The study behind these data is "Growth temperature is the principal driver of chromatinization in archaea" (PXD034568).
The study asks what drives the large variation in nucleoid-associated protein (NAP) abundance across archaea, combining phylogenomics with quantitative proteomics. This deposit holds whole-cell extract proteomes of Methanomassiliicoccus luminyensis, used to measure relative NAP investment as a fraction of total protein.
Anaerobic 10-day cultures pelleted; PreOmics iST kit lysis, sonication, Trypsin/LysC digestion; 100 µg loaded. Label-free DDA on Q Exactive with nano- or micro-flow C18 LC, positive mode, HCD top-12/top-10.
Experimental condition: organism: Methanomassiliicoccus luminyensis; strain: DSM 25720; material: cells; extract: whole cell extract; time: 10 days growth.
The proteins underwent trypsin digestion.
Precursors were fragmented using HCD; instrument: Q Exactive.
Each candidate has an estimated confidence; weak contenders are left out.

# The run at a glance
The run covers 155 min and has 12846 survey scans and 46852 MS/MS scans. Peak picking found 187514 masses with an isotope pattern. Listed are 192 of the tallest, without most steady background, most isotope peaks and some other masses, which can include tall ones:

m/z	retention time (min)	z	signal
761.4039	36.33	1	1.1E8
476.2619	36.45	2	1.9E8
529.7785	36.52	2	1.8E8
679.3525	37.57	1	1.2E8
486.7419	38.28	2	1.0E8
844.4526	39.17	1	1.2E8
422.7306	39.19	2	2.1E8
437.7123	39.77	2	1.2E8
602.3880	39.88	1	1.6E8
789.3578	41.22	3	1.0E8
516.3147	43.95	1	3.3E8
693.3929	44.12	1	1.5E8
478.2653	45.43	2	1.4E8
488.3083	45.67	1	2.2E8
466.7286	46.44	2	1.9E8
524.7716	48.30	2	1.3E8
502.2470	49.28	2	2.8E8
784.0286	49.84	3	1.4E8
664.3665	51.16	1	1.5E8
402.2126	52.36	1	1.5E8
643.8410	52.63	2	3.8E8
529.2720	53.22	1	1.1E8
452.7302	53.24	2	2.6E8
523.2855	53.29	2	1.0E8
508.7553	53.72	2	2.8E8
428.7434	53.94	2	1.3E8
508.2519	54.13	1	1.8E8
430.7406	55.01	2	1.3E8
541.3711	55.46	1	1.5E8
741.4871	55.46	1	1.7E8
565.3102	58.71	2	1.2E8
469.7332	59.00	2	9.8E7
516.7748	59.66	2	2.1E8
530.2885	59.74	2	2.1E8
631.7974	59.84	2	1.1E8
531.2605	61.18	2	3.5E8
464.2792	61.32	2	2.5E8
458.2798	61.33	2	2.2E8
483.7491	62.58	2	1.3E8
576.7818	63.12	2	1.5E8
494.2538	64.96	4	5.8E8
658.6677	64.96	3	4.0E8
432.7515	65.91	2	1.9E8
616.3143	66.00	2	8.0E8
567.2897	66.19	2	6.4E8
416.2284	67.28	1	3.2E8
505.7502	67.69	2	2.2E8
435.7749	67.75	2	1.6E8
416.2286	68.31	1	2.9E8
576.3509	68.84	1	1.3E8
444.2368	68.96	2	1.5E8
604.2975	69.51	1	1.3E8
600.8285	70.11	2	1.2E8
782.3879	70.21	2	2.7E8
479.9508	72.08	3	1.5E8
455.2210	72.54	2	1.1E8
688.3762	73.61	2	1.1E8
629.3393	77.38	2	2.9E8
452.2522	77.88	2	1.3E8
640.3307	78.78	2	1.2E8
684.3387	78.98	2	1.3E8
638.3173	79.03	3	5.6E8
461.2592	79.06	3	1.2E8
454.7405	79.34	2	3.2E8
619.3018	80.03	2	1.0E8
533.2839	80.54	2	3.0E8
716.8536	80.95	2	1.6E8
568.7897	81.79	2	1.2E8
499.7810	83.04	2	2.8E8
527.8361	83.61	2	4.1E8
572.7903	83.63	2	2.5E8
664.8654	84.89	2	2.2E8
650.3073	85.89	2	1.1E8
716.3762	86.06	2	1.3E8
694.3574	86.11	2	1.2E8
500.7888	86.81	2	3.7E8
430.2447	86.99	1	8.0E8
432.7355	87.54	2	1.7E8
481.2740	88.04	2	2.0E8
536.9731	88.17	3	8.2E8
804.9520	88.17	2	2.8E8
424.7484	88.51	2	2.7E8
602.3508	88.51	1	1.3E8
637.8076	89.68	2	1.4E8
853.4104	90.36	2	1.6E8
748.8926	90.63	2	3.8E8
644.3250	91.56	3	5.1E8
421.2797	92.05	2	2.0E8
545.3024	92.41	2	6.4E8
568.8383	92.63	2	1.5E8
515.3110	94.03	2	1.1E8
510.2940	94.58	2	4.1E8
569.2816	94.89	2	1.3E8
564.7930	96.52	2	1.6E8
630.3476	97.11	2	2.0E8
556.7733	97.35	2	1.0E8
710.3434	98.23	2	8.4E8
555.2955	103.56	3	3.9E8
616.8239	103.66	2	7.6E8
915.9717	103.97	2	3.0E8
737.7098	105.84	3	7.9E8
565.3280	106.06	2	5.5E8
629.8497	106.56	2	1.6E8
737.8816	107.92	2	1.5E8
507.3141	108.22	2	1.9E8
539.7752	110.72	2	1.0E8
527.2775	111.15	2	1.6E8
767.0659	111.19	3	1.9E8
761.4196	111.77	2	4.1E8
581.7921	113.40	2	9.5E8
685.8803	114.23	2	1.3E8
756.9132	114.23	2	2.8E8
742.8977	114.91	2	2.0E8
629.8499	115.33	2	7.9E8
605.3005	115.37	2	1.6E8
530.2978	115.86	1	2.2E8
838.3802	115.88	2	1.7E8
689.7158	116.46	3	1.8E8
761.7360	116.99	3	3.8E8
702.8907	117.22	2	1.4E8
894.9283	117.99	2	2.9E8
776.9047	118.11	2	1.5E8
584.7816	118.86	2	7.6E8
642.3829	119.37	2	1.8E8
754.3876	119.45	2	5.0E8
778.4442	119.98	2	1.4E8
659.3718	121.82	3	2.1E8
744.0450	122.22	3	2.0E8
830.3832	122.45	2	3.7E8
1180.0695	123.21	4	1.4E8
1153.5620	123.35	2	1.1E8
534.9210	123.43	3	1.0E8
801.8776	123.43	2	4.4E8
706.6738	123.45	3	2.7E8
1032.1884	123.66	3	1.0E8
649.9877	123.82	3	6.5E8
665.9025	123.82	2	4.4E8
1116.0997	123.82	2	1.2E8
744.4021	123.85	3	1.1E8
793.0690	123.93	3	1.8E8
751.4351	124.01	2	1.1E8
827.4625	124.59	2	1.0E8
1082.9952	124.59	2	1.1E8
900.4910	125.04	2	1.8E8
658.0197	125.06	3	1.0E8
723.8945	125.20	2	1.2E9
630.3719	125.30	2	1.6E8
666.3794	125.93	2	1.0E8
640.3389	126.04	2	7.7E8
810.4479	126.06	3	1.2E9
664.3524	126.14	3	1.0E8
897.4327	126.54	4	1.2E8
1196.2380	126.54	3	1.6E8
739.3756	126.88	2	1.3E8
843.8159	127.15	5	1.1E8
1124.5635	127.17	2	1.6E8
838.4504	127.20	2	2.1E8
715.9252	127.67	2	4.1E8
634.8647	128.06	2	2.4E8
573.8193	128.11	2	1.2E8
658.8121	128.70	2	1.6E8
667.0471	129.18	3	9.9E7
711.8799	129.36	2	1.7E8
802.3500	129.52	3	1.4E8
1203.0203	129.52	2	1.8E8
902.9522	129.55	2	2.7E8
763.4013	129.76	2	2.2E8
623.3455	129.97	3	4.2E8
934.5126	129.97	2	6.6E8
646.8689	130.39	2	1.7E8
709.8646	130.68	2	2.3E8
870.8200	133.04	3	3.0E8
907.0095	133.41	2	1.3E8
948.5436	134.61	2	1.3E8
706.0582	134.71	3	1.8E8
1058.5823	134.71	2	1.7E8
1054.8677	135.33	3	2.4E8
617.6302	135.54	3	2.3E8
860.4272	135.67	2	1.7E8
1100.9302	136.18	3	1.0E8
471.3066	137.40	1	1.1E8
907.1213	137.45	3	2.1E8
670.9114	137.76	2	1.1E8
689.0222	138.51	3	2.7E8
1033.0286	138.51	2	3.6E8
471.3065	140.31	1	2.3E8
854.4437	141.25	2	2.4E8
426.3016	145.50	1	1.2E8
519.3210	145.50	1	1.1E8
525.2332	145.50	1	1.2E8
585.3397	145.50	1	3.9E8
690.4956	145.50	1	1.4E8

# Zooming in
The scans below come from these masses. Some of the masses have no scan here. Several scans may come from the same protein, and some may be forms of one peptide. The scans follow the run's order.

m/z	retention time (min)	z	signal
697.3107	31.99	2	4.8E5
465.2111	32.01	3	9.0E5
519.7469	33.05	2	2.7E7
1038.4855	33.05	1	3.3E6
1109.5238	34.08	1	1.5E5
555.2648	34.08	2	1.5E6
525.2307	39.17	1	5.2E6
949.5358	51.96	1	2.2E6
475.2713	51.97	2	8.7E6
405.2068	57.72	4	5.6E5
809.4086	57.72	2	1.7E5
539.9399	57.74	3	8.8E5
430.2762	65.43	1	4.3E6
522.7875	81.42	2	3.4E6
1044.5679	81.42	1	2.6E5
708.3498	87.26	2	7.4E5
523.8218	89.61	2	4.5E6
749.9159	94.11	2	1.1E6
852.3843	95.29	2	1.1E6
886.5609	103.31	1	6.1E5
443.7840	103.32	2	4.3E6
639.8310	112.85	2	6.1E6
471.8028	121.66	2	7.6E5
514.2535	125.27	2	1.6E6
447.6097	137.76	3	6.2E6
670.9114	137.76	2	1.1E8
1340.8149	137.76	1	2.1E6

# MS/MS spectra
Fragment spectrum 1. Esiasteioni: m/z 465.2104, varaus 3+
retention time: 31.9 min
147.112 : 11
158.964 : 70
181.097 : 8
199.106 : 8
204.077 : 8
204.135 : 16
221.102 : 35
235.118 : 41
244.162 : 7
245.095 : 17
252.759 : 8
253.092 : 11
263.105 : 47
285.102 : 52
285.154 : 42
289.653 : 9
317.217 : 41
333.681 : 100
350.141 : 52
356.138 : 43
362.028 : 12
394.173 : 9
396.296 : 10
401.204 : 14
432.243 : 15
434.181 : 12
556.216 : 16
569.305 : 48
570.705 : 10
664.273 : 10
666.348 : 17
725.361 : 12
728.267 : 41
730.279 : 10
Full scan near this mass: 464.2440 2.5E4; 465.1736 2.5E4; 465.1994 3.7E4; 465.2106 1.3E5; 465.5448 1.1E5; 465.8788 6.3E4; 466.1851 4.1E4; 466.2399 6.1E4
Suggested sequence: M[Oxidation]HAAEGDPHDIGK [very high]
Protein: Methanol methyltransferase corrinoid protein (MMINT_02810, R9T4P1, Methanomassiliicoccus intestinalis)
Peak assignments: 147.112 = y1, 204.135 = y2, 221.102 = b2-CH4SO, 235.118 = int PH, 253.092 = int HD, 285.102 = b2, 285.154 = y5++, 317.217 = y3, 333.681 = y6++, 356.138 = b3, 432.243 = y4, 556.216 = b5, 569.305 = y5, 666.348 = y6, 728.267 = b7

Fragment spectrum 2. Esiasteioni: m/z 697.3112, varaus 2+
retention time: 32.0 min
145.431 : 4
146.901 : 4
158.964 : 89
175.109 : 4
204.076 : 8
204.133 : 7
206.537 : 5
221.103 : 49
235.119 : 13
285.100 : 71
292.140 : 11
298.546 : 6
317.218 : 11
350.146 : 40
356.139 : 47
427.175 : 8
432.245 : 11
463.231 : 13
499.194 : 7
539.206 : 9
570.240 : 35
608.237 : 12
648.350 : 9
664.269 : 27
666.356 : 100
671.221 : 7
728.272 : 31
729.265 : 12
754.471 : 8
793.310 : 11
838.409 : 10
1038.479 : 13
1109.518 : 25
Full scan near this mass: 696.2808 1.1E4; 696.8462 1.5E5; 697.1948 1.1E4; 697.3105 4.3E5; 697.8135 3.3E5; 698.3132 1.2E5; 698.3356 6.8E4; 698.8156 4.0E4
The same neutral mass as scan 1, at another charge and at about the same time. Recurring here: that scan's b2, b3, b7, y2, y3, y4 and y6.
Suggested sequence: M[Oxidation]HAAEGDPHDIGK [very high]
Protein: Methanol methyltransferase corrinoid protein (MMINT_02810, R9T4P1, Methanomassiliicoccus intestinalis)
Peak assignments: 204.133 = y2, 221.103 = b2-CH4SO, 235.119 = int PH, 285.100 = b2, 292.140 = b3-CH4SO, 317.218 = y3, 350.146 = int DPH, 356.139 = b3, 427.175 = b4, 432.245 = y4, 463.231 = int PHDI, 539.206 = b10++, 648.350 = y6-H2O, 664.269 = b7-CH4SO, 666.356 = y6, 728.272 = b7, 838.409 = y8, 1038.479 = y10, 1109.518 = y11

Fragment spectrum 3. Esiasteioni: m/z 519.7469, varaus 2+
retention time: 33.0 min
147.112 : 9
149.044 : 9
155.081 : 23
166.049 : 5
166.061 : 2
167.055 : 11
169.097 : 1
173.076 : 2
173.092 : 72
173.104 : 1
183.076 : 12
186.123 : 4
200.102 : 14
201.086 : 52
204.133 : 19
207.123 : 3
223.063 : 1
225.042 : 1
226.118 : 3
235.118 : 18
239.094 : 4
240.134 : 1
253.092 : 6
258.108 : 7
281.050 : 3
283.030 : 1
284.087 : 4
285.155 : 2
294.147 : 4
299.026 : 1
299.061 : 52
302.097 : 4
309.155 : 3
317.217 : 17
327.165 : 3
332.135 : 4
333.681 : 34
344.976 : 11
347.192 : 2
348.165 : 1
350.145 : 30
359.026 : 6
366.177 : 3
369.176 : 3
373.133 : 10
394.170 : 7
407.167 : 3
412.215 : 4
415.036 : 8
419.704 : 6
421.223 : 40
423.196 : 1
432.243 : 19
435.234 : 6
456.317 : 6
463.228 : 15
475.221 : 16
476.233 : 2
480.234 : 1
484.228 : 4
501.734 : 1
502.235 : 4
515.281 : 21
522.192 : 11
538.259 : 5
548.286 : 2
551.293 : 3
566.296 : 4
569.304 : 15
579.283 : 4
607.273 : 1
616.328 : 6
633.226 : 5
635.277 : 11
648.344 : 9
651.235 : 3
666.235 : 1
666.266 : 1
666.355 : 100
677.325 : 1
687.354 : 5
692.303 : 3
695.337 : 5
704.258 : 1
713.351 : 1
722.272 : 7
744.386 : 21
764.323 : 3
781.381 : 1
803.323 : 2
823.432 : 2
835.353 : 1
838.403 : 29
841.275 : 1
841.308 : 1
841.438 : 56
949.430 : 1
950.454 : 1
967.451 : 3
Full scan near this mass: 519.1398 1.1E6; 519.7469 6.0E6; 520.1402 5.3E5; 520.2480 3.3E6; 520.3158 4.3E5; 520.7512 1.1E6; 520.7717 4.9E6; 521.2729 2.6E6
Compared with scan 2, this peptide measures about 355.13 Da lighter. Shared peaks include that scan's y2, y3, y4, y6 and y8. Moved by the same mass: that scan's b7 to 373.133 (b4 here).
Suggested sequence: AEGDPHDIGK [very high]
Protein: Methanol methyltransferase corrinoid protein (MMINT_02810, R9T4P1, Methanomassiliicoccus intestinalis)
Peak assignments: 147.112 = y1, 173.092 = a2, 183.076 = b2-H2O, 186.123 = y2-H2O, 201.086 = b2, 204.133 = y2, 207.123 = int PH-CO, 235.118 = int PH, 253.092 = int HD, 258.108 = b3, 284.087 = int EGD-H2O, 285.155 = y5++, 302.097 = int EGD, 317.217 = y3, 333.681 = y6++, 350.145 = int DPH, 366.177 = int HDI, 373.133 = b4, 407.167 = int GDPH, 419.704 = y8++, 423.196 = int HDIG, 432.243 = y4, 463.228 = int PHDI, 475.221 = y9-H2O++, 484.228 = y9++, 551.293 = y5-H2O, 569.304 = y5, 648.344 = y6-H2O, 666.355 = y6, 704.258 = b7-H2O, 722.272 = b7, 781.381 = y7, 835.353 = b8, 838.403 = y8, 949.430 = y9-H2O, 967.451 = y9

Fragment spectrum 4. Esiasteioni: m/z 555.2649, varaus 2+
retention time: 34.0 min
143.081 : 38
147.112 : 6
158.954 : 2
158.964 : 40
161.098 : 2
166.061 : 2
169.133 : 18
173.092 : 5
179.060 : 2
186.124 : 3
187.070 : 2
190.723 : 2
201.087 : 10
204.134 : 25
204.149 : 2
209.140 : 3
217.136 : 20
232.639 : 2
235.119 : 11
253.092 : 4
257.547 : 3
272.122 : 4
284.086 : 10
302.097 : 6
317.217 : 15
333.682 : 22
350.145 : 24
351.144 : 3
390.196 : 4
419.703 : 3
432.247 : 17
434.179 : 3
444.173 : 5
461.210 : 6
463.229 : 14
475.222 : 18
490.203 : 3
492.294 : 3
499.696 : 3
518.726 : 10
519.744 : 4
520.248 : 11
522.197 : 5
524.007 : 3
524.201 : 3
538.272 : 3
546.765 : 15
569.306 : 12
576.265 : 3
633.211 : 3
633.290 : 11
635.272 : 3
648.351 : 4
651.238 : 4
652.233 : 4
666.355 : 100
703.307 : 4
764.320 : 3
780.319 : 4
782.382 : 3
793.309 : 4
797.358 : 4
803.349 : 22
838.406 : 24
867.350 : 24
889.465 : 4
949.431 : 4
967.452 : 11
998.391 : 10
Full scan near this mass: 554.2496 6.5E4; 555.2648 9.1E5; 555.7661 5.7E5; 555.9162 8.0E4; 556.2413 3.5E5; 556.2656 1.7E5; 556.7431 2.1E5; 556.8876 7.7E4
Compared with scan 3, this peptide measures about 71.04 Da heavier. The peaks in common include that scan's y3, y4, y5, y6, y6++, y8, y8++ and y9. Shifted by that mass, divided by the ion's charge: that scan's b2 to 272.122 (b3 here), b4 to 444.173 (b5 here), b7 to 793.309 (b8 here), y9++ to 519.744 (y10++ here).
Suggested sequence: AAEGDPHDIGK [very high]
Protein: Methanol methyltransferase corrinoid protein (MMINT_02810, R9T4P1, Methanomassiliicoccus intestinalis)
Peak assignments: 143.081 = b2, 147.112 = y1, 173.092 = int AE-CO, 186.124 = y2-H2O, 187.070 = int EG, 201.087 = int AE, 204.134 = y2, 235.119 = int PH, 253.092 = int HD, 272.122 = b3, 284.086 = int EGD-H2O, 302.097 = int EGD, 317.217 = y3, 333.682 = y6++, 350.145 = int DPH, 419.703 = y8++, 432.247 = y4, 444.173 = b5, 463.229 = int PHDI, 475.222 = y9-H2O++, 519.744 = y10++, 520.248 = int PHDIG, 569.306 = y5, 648.351 = y6-H2O, 666.355 = y6, 793.309 = b8, 838.406 = y8, 949.431 = y9-H2O, 967.452 = y9

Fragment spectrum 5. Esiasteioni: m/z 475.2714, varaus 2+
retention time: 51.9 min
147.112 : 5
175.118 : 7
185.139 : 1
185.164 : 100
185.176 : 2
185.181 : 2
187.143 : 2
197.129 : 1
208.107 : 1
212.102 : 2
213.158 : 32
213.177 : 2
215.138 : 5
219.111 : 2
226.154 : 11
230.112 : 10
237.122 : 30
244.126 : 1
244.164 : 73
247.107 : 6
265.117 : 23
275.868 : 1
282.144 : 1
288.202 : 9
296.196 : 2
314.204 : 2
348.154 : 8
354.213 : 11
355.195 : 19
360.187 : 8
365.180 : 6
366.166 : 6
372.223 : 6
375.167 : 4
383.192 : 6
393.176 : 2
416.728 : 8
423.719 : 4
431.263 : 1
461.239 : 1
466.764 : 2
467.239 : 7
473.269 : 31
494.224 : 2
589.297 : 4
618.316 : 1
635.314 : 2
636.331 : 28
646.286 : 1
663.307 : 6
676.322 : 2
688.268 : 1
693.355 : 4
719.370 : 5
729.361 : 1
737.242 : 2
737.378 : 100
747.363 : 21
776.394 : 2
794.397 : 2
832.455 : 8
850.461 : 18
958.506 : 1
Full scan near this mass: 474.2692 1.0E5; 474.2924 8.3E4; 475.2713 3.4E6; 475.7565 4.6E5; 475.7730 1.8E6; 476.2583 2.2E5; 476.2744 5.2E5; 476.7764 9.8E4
Suggested sequence: VLTYTQPK [very high]
Protein: Large ribosomal subunit protein uL3 (rpl3p, R9T8W8, Methanomassiliicoccus intestinalis)
Peak assignments: 147.112 = y1, 185.164 = a2, 187.143 = int LT-CO, 197.129 = int LT-H2O, 212.102 = int TQ-H2O, 213.158 = b2, 215.138 = int LT, 226.154 = y2-H2O, 230.112 = int TQ, 237.122 = int TY-CO, 244.164 = y2, 247.107 = int TY-H2O, 265.117 = int TY, 296.196 = b3-H2O, 314.204 = b3, 348.154 = int TYT-H2O, 354.213 = y3-H2O, 355.195 = y3-NH3, 360.187 = y6-H2O++, 366.166 = int TYT, 372.223 = y3, 375.167 = int YTQ-H2O, 393.176 = int YTQ, 416.728 = y7-H2O++, 473.269 = y4, 494.224 = int TYTQ, 618.316 = y5-H2O, 636.331 = y5, 719.370 = y6-H2O, 737.378 = y6, 832.455 = y7-H2O, 850.461 = y7

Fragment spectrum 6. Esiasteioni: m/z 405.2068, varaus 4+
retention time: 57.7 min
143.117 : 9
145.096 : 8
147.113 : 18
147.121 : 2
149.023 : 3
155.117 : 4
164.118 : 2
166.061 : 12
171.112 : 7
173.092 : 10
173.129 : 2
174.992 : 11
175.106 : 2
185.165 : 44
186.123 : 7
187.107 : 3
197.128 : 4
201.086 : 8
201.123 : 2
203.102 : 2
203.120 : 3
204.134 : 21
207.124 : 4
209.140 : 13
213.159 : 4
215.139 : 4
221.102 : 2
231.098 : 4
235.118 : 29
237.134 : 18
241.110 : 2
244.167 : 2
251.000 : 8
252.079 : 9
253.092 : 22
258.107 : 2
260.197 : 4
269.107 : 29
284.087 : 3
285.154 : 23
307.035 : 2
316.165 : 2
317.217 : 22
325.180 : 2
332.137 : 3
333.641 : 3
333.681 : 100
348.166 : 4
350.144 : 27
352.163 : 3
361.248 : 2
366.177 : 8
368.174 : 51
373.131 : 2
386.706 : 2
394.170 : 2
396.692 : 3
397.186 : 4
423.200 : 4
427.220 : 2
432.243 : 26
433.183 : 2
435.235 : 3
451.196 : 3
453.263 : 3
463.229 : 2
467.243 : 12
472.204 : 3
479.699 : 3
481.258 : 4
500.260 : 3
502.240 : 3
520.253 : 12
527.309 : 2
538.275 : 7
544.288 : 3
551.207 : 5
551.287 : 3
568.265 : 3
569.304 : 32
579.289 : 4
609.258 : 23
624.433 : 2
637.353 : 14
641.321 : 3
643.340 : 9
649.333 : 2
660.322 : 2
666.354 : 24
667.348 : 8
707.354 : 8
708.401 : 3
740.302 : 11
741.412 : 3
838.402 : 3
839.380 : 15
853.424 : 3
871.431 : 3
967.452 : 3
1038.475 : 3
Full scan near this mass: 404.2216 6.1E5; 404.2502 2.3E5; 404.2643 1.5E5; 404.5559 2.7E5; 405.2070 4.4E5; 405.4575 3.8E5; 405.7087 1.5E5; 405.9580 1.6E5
Compared with scan 3, this peptide measures about 579.32 Da heavier. Recurring here: scan 3's y3, y4, y5, y5++, y6, y6++, y8 and y9.
Suggested sequence: IVMHVAEGDPHDIGK [very high]
Protein: a variant or close relative of Methanol methyltransferase corrinoid protein (MMINT_02810, R9T4P1, Methanomassiliicoccus intestinalis)
Peak assignments: 147.113 = y1, 185.165 = a2, 186.123 = y2-H2O, 187.107 = y2-NH3, 204.134 = y2, 213.159 = b2, 258.107 = int AEG, 285.154 = y5++, 317.217 = y3, 333.681 = y6++, 350.144 = int DPH, 366.177 = int HDI, 368.174 = int VMH, 423.200 = int HDIG, 432.243 = y4, 453.263 = a4, 463.229 = int PHDI, 467.243 = int VMHV, 481.258 = b4, 502.240 = y14+++, 520.253 = int PHDIG, 551.287 = y5-H2O, 569.304 = y5, 649.333 = y6-NH3, 666.354 = y6, 838.402 = y8, 967.452 = y9, 1038.475 = y10

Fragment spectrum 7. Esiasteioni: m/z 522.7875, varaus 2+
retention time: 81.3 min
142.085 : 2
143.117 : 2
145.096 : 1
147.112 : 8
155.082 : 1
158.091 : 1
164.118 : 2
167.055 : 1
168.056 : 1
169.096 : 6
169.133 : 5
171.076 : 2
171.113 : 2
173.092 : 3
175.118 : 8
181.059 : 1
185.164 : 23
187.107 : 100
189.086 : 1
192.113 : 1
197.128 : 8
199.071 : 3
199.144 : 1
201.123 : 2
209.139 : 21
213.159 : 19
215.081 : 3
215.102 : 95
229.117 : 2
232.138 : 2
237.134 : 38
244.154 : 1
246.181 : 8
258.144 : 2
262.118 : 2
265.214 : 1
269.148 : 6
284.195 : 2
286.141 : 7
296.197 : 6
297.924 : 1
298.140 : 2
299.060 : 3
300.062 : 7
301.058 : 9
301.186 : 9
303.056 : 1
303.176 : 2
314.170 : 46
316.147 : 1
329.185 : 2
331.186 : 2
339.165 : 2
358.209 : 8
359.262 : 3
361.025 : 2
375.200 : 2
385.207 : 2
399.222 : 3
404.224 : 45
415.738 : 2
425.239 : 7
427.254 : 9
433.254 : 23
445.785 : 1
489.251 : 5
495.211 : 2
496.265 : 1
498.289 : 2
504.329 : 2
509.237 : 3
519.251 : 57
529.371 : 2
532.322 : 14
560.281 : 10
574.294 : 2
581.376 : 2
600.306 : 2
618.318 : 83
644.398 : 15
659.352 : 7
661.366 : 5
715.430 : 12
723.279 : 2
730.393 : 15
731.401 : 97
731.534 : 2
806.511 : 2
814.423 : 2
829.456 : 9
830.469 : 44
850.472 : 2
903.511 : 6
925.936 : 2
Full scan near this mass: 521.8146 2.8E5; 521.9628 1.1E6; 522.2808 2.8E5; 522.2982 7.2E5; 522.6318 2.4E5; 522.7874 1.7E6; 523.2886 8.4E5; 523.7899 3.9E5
Suggested sequence: DVVLVDTAGR [very high]
Protein: Signal recognition particle receptor FtsY (ftsY, R9TBX9, Methanomassiliicoccus intestinalis)
Peak assignments: 145.096 = int TA-CO, 155.082 = int TA-H2O, 158.091 = y1-NH3, 173.092 = int TA, 175.118 = y1, 185.164 = int VL-CO, 187.107 = a2, 199.144 = int VV, 213.159 = int VL, 215.102 = b2, 232.138 = y2, 298.140 = int VDT-H2O, 303.176 = y3, 314.170 = b3, 316.147 = int VDT, 404.224 = y4, 415.738 = y8++, 427.254 = b4, 519.251 = y5, 600.306 = y6-H2O, 618.318 = y6, 731.401 = y7, 830.469 = y8

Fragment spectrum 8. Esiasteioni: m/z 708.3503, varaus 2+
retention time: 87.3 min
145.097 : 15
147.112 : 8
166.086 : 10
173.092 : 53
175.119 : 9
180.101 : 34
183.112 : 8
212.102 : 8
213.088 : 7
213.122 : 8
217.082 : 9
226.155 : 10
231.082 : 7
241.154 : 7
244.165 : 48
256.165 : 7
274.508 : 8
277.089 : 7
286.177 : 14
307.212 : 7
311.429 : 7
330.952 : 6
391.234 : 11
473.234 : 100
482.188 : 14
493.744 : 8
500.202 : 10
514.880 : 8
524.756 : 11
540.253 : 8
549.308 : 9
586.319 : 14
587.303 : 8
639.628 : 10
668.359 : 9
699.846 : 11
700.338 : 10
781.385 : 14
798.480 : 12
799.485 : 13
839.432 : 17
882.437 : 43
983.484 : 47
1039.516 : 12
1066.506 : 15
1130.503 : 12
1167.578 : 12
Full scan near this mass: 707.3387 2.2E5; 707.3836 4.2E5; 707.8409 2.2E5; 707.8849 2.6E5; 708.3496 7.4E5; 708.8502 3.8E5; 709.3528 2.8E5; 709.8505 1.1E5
Suggested sequence: TALM[Oxidation]TTTMSAFPK [very high]
Protein: a variant or close relative of Methanol methyltransferase corrinoid protein (MMINT_02810, R9T4P1, Methanomassiliicoccus intestinalis)
Peak assignments: 145.097 = a2, 147.112 = y1, 173.092 = b2, 226.155 = y2-H2O, 244.165 = y2, 286.177 = b3, 391.234 = y3, 549.308 = y5, 699.846 = prec-NH3++, 781.385 = y7, 882.437 = y8, 983.484 = y9, 1130.503 = y10

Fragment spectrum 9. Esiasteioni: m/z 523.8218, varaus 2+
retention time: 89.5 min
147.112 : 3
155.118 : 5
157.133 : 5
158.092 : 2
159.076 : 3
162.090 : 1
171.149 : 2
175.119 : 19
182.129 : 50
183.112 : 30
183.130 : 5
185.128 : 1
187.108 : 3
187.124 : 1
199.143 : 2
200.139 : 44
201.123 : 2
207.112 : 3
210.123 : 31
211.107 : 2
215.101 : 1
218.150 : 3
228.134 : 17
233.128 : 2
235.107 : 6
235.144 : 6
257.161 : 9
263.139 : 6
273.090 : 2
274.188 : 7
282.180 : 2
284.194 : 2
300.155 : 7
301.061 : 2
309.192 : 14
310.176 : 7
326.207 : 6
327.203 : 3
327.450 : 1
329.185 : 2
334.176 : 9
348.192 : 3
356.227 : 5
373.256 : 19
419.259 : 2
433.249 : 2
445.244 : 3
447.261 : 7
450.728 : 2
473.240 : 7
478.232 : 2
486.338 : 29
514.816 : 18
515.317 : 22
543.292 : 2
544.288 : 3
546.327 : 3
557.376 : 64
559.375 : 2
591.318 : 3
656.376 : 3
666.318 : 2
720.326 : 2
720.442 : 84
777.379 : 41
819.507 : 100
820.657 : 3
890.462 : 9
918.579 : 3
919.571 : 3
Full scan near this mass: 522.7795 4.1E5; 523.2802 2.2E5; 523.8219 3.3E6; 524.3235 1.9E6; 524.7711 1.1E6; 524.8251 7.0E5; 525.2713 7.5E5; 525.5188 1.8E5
Suggested sequence: QVVYAIVVR [low]; or QVVYAVIVR [very low]
These differ by one swap of neighbours.
Peak assignments, taking the likeliest candidate: 157.133 = int AI-CO, 158.092 = y1-NH3, 171.149 = int VV-CO, 175.119 = y1, 185.128 = int AI, 199.143 = int VV, 200.139 = a2, 207.112 = int YA-CO, 210.123 = b2-H2O, 211.107 = b2-NH3, 228.134 = b2, 235.107 = int YA, 235.144 = int VY-CO, 257.161 = y2-NH3, 263.139 = int VY, 274.188 = y2, 284.194 = int AIV, 309.192 = b3-H2O, 310.176 = b3-NH3, 327.203 = b3, 334.176 = int VYA, 348.192 = int YAI, 356.227 = y3-NH3, 373.256 = y3, 447.261 = int VYAI, 473.240 = b4-NH3, 486.338 = y4, 514.816 = prec-H2O++, 515.317 = prec-H2O++ isotope, 543.292 = b5-H2O, 557.376 = y5, 656.376 = b6-H2O, 720.442 = y6, 819.507 = y7, 918.579 = y8

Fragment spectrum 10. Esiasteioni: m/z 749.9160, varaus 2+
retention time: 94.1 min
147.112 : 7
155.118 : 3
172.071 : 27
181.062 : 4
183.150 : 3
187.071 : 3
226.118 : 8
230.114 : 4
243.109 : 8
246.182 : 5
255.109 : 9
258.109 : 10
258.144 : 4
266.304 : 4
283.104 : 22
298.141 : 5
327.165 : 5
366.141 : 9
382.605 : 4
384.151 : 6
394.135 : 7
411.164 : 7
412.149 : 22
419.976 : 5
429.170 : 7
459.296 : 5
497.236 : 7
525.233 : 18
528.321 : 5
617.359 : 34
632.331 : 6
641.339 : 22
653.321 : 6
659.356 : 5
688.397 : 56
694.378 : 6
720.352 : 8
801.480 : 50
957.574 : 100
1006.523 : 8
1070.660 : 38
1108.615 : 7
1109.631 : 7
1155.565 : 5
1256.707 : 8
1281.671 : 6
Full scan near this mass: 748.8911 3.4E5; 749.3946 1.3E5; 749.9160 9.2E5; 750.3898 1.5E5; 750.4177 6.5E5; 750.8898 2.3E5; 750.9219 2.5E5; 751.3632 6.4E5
Suggested sequence: GNAGEISVLAGAGGVVK [high]
Protein: Hydroxyethylthiazole kinase (thiM, R9TAA1, Methanomassiliicoccus intestinalis)
Peak assignments: 147.112 = y1, 172.071 = b2, 187.071 = int GE, 243.109 = b3, 246.182 = y2, 258.109 = int AGE, 283.104 = b4-NH3, 411.164 = b5-H2O, 412.149 = b5-NH3, 429.170 = b5, 459.296 = y5, 525.233 = b6-NH3, 957.574 = y11, 1070.660 = y12, 1256.707 = y14

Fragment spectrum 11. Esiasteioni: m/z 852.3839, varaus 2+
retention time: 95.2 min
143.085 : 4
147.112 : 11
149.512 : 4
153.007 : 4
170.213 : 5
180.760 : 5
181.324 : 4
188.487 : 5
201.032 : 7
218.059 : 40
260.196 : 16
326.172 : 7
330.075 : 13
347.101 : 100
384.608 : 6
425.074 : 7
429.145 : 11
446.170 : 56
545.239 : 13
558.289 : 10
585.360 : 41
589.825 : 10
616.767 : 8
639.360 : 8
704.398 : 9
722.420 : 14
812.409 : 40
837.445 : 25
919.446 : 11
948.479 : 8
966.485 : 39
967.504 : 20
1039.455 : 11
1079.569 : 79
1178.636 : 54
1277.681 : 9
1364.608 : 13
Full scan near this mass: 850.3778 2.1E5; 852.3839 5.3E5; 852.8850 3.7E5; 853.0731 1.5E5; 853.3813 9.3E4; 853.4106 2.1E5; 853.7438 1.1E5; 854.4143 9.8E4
Suggested sequence: not identified

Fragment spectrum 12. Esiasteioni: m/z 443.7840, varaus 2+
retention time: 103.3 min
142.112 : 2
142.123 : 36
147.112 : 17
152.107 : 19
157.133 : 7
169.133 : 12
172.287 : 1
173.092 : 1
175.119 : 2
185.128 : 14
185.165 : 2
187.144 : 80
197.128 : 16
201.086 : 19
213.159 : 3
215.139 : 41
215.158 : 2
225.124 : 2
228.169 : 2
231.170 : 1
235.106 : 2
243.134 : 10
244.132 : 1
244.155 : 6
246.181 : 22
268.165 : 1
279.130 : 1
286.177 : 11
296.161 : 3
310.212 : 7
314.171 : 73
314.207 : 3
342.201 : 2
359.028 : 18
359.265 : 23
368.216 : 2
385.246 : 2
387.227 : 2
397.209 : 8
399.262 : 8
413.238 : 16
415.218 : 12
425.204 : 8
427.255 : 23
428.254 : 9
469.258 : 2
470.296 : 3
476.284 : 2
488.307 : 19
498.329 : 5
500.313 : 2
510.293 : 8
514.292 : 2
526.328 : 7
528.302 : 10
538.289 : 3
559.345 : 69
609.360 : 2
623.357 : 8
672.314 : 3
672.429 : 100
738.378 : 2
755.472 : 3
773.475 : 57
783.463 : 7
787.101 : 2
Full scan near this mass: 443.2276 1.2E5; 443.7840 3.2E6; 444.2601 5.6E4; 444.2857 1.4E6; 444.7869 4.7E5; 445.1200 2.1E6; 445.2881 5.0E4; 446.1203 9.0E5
Suggested sequence: LTIAELVK [very high]
Protein: Large ribosomal subunit protein eL18 (rpl18e, R9T7N2, Methanomassiliicoccus intestinalis)
Peak assignments: 147.112 = y1, 157.133 = int IA-CO, 173.092 = int AE-CO, 185.128 = int IA, 185.165 = int LV-CO, 187.144 = a2, 197.128 = b2-H2O, 201.086 = int AE, 213.159 = int LV, 215.139 = b2, 225.124 = int EL-H2O, 228.169 = y2-H2O, 243.134 = int EL, 246.181 = y2, 268.165 = int TIA-H2O, 286.177 = int TIA, 296.161 = int IAE-H2O, 310.212 = b3-H2O, 314.171 = int IAE, 342.201 = int ELV, 359.265 = y3, 399.262 = b4, 413.238 = int AELV, 415.218 = int TIAE, 427.255 = int IAEL, 470.296 = y4-H2O, 488.307 = y4, 510.293 = b5-H2O, 528.302 = b5, 559.345 = y5, 672.429 = y6, 755.472 = y7-H2O, 773.475 = y7

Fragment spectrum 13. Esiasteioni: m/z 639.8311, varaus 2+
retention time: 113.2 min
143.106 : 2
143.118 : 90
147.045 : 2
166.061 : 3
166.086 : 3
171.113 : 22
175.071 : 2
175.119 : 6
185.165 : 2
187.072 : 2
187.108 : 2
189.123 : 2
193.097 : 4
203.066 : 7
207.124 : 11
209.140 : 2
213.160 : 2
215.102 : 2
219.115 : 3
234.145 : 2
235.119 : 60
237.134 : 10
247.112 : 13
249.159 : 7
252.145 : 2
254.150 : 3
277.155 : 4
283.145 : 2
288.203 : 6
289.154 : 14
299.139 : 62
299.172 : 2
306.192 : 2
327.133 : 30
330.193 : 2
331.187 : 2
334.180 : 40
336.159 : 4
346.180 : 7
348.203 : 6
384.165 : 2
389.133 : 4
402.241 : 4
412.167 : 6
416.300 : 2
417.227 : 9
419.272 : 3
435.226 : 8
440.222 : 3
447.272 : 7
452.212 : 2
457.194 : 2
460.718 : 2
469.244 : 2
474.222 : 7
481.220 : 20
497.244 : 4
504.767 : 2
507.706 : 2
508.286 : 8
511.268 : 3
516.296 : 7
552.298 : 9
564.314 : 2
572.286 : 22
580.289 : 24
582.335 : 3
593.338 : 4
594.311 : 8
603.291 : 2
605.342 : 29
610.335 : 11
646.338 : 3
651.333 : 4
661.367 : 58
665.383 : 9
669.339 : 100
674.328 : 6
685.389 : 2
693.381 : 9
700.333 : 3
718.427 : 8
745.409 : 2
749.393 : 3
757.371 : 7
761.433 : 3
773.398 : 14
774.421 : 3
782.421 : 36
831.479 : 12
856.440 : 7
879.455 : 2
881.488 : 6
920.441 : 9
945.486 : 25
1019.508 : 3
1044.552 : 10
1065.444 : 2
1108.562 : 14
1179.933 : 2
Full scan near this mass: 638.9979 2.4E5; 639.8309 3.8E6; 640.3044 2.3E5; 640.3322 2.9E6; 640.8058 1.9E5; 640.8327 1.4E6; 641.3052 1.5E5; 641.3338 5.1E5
Suggested sequence: GIYYLPHVM[Oxidation]VA [very high]
Protein: Methanol methyltransferase corrinoid protein (MMINT_02810, R9T4P1, Methanomassiliicoccus intestinalis)
Peak assignments: 143.118 = a2, 171.113 = b2, 189.123 = y2, 334.180 = b3, 336.159 = y3, 346.180 = int VM[Oxidation]V, 348.203 = int LPH, 435.226 = y4, 447.272 = int LPHV, 469.244 = a4, 481.220 = int PHVM[Oxidation], 497.244 = b4, 508.286 = y5-CH4SO, 511.268 = int YLPH, 572.286 = y5, 580.289 = int PHVM[Oxidation]V, 605.342 = y6-CH4SO, 669.339 = y6, 718.427 = y7-CH4SO, 782.421 = y7, 881.488 = y8-CH4SO, 945.486 = y8, 1044.552 = y9-CH4SO

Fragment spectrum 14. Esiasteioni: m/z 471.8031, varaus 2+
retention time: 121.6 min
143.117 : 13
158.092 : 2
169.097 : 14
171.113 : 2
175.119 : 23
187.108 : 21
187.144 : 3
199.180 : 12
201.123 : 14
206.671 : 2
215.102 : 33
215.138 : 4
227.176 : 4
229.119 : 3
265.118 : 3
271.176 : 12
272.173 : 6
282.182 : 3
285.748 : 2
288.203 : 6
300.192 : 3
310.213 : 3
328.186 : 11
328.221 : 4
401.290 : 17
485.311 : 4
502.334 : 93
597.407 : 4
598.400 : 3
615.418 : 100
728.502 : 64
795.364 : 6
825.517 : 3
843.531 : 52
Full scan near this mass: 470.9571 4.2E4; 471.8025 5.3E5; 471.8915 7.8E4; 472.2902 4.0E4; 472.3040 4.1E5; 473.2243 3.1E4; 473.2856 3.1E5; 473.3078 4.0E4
Suggested sequence: VDIITLLR [very high]
Protein: Heterodisulfide reductase subunit C (MMINT_03240, R9T5C2, Methanomassiliicoccus intestinalis)
Peak assignments: 158.092 = y1-NH3, 175.119 = y1, 187.108 = a2, 187.144 = int IT-CO, 199.180 = int II-CO, 201.123 = int DI-CO, 215.102 = b2, 215.138 = int IT, 227.176 = int II, 229.119 = int DI, 271.176 = y2-NH3, 288.203 = y2, 300.192 = a3, 310.213 = int IIT-H2O, 328.186 = b3, 328.221 = int IIT, 401.290 = y3, 485.311 = y4-NH3, 502.334 = y4, 597.407 = y5-H2O, 615.418 = y5, 728.502 = y6, 825.517 = y7-H2O, 843.531 = y7

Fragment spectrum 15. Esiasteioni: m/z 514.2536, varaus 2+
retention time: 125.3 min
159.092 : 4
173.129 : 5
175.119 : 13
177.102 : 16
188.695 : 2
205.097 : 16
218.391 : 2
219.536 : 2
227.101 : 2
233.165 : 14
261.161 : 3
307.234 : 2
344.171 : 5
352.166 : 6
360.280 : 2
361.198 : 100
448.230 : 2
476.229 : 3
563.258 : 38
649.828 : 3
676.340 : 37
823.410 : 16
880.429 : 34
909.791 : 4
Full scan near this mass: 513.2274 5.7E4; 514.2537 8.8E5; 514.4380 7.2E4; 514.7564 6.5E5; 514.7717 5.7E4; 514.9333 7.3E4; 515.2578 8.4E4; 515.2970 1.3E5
Suggested sequence: FGFLSDWR [very high]
Protein: Leucine--tRNA ligase (leuS, U5Q1U4, Methanomassiliicoccus intestinalis)
Peak assignments: 159.092 = imm W, 175.119 = y1, 177.102 = a2, 205.097 = b2, 233.165 = int FL-CO, 261.161 = int FL, 344.171 = y2-NH3, 352.166 = b3, 361.198 = y2, 476.229 = y3, 563.258 = y4, 676.340 = y5, 823.410 = y6, 880.429 = y7

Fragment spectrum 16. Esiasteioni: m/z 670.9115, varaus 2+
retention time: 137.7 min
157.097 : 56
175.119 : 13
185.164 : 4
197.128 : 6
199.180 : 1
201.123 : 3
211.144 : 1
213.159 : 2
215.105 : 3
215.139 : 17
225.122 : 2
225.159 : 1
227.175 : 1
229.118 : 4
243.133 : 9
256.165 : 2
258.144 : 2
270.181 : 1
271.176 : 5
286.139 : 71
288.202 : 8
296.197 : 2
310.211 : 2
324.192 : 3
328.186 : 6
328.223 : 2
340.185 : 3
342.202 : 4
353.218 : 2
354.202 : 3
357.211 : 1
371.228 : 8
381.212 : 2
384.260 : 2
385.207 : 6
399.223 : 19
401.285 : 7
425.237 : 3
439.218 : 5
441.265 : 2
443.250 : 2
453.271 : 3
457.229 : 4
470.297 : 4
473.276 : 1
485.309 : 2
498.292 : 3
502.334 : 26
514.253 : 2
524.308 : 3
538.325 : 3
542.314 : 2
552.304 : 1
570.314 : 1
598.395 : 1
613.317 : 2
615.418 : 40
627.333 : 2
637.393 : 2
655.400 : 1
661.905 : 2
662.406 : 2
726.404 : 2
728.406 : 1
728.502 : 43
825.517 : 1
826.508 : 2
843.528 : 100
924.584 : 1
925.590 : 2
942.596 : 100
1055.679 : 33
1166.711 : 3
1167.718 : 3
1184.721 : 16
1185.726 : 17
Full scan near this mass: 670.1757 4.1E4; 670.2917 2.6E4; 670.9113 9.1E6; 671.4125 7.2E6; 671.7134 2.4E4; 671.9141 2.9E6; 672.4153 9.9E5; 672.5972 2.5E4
Against scan 14, this peptide measures about 398.22 Da heavier. The peaks in common include that scan's y1, y2, y3, y4, y5, y6 and y7. Moved by the same mass: that scan's b2 to 613.317 (b6 here), b3 to 726.404 (b7 here).
Suggested sequence: GVEIVDIITLLR [very high]
Protein: Heterodisulfide reductase subunit C (MMINT_03240, R9T5C2, Methanomassiliicoccus intestinalis)
Peak assignments: 157.097 = b2, 175.119 = y1, 185.164 = int IV-CO, 197.128 = int IT-H2O, 199.180 = int II-CO, 201.123 = int VE-CO, 213.159 = int IV, 215.139 = int IT, 225.122 = int EI-H2O, 227.175 = int II, 229.118 = int VE, 243.133 = int EI, 258.144 = a3, 271.176 = y2-NH3, 286.139 = b3, 288.202 = y2, 310.211 = int IIT-H2O, 324.192 = int VEI-H2O, 328.186 = int IVD, 328.223 = int IIT, 342.202 = int VEI, 371.228 = a4, 381.212 = b4-H2O, 384.260 = y3-NH3, 399.223 = b4, 401.285 = y3, 443.250 = int DIIT, 457.229 = int EIVD, 470.297 = a5, 485.309 = y4-NH3, 498.292 = b5, 502.334 = y4, 598.395 = y5-NH3, 613.317 = b6, 615.418 = y5, 661.905 = prec-H2O++, 662.406 = prec-H2O++ isotope, 726.404 = b7, 728.502 = y6, 825.517 = y7-H2O, 826.508 = y7-NH3, 843.528 = y7, 924.584 = y8-H2O, 925.590 = y8-H2O isotope, 942.596 = y8, 1055.679 = y9, 1166.711 = b11, 1167.718 = b11 isotope, 1184.721 = y10, 1185.726 = y10 isotope

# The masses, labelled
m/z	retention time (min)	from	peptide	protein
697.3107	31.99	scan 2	M[Oxidation]HAAEGDPHDIGK	Methanol methyltransferase corrinoid protein (R9T4P1)
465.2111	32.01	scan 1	M[Oxidation]HAAEGDPHDIGK	Methanol methyltransferase corrinoid protein (R9T4P1)
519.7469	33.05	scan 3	AEGDPHDIGK	Methanol methyltransferase corrinoid protein (R9T4P1)
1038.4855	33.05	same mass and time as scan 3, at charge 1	AEGDPHDIGK	Methanol methyltransferase corrinoid protein (R9T4P1)
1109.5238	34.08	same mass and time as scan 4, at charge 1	AAEGDPHDIGK	Methanol methyltransferase corrinoid protein (R9T4P1)
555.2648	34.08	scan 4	AAEGDPHDIGK	Methanol methyltransferase corrinoid protein (R9T4P1)
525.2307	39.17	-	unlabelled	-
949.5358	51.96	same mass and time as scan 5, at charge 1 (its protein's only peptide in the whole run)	VLTYTQPK	rpl3p (rests on one peptide)
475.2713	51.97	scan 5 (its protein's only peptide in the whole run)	VLTYTQPK	rpl3p (rests on one peptide)
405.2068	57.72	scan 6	IVMHVAEGDPHDIGK	a variant or close relative of Methanol methyltransferase corrinoid protein (R9T4P1)
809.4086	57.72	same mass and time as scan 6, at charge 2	IVMHVAEGDPHDIGK	a variant or close relative of Methanol methyltransferase corrinoid protein (R9T4P1)
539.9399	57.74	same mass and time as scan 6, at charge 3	IVMHVAEGDPHDIGK	a variant or close relative of Methanol methyltransferase corrinoid protein (R9T4P1)
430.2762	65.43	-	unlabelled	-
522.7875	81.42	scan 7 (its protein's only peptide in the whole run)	DVVLVDTAGR	ftsY (rests on one peptide)
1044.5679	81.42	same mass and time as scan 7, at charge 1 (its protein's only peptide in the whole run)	DVVLVDTAGR	ftsY (rests on one peptide)
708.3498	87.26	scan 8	TALM[Oxidation]TTTMSAFPK	a variant or close relative of Methanol methyltransferase corrinoid protein (R9T4P1)
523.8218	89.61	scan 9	QVVYAIVVR (only a guess)	-
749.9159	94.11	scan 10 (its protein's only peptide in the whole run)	GNAGEISVLAGAGGVVK	thiM (rests on one peptide)
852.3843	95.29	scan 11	unlabelled	-
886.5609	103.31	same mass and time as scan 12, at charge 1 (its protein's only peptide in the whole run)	LTIAELVK	rpl18e (rests on one peptide)
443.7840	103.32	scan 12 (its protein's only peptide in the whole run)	LTIAELVK	rpl18e (rests on one peptide)
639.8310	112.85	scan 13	GIYYLPHVM[Oxidation]VA	Methanol methyltransferase corrinoid protein (R9T4P1)
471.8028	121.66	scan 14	VDIITLLR	Heterodisulfide reductase subunit C (R9T5C2)
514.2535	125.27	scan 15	FGFLSDWR	leuS
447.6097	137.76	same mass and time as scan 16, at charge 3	GVEIVDIITLLR	Heterodisulfide reductase subunit C (R9T5C2)
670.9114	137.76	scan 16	GVEIVDIITLLR	Heterodisulfide reductase subunit C (R9T5C2)
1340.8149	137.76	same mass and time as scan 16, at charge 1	GVEIVDIITLLR	Heterodisulfide reductase subunit C (R9T5C2)

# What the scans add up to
- Scans 1, 2, 3, 4, 6, 8 and 13: 6 peptides of Methanol methyltransferase corrinoid protein (MMINT_02810, R9T4P1, Methanomassiliicoccus intestinalis) or of its close relatives.
- Scans 14 and 16: 2 peptides of Heterodisulfide reductase subunit C (MMINT_03240, R9T5C2, Methanomassiliicoccus intestinalis). These scans cover residues 84-95 of its 170 residues.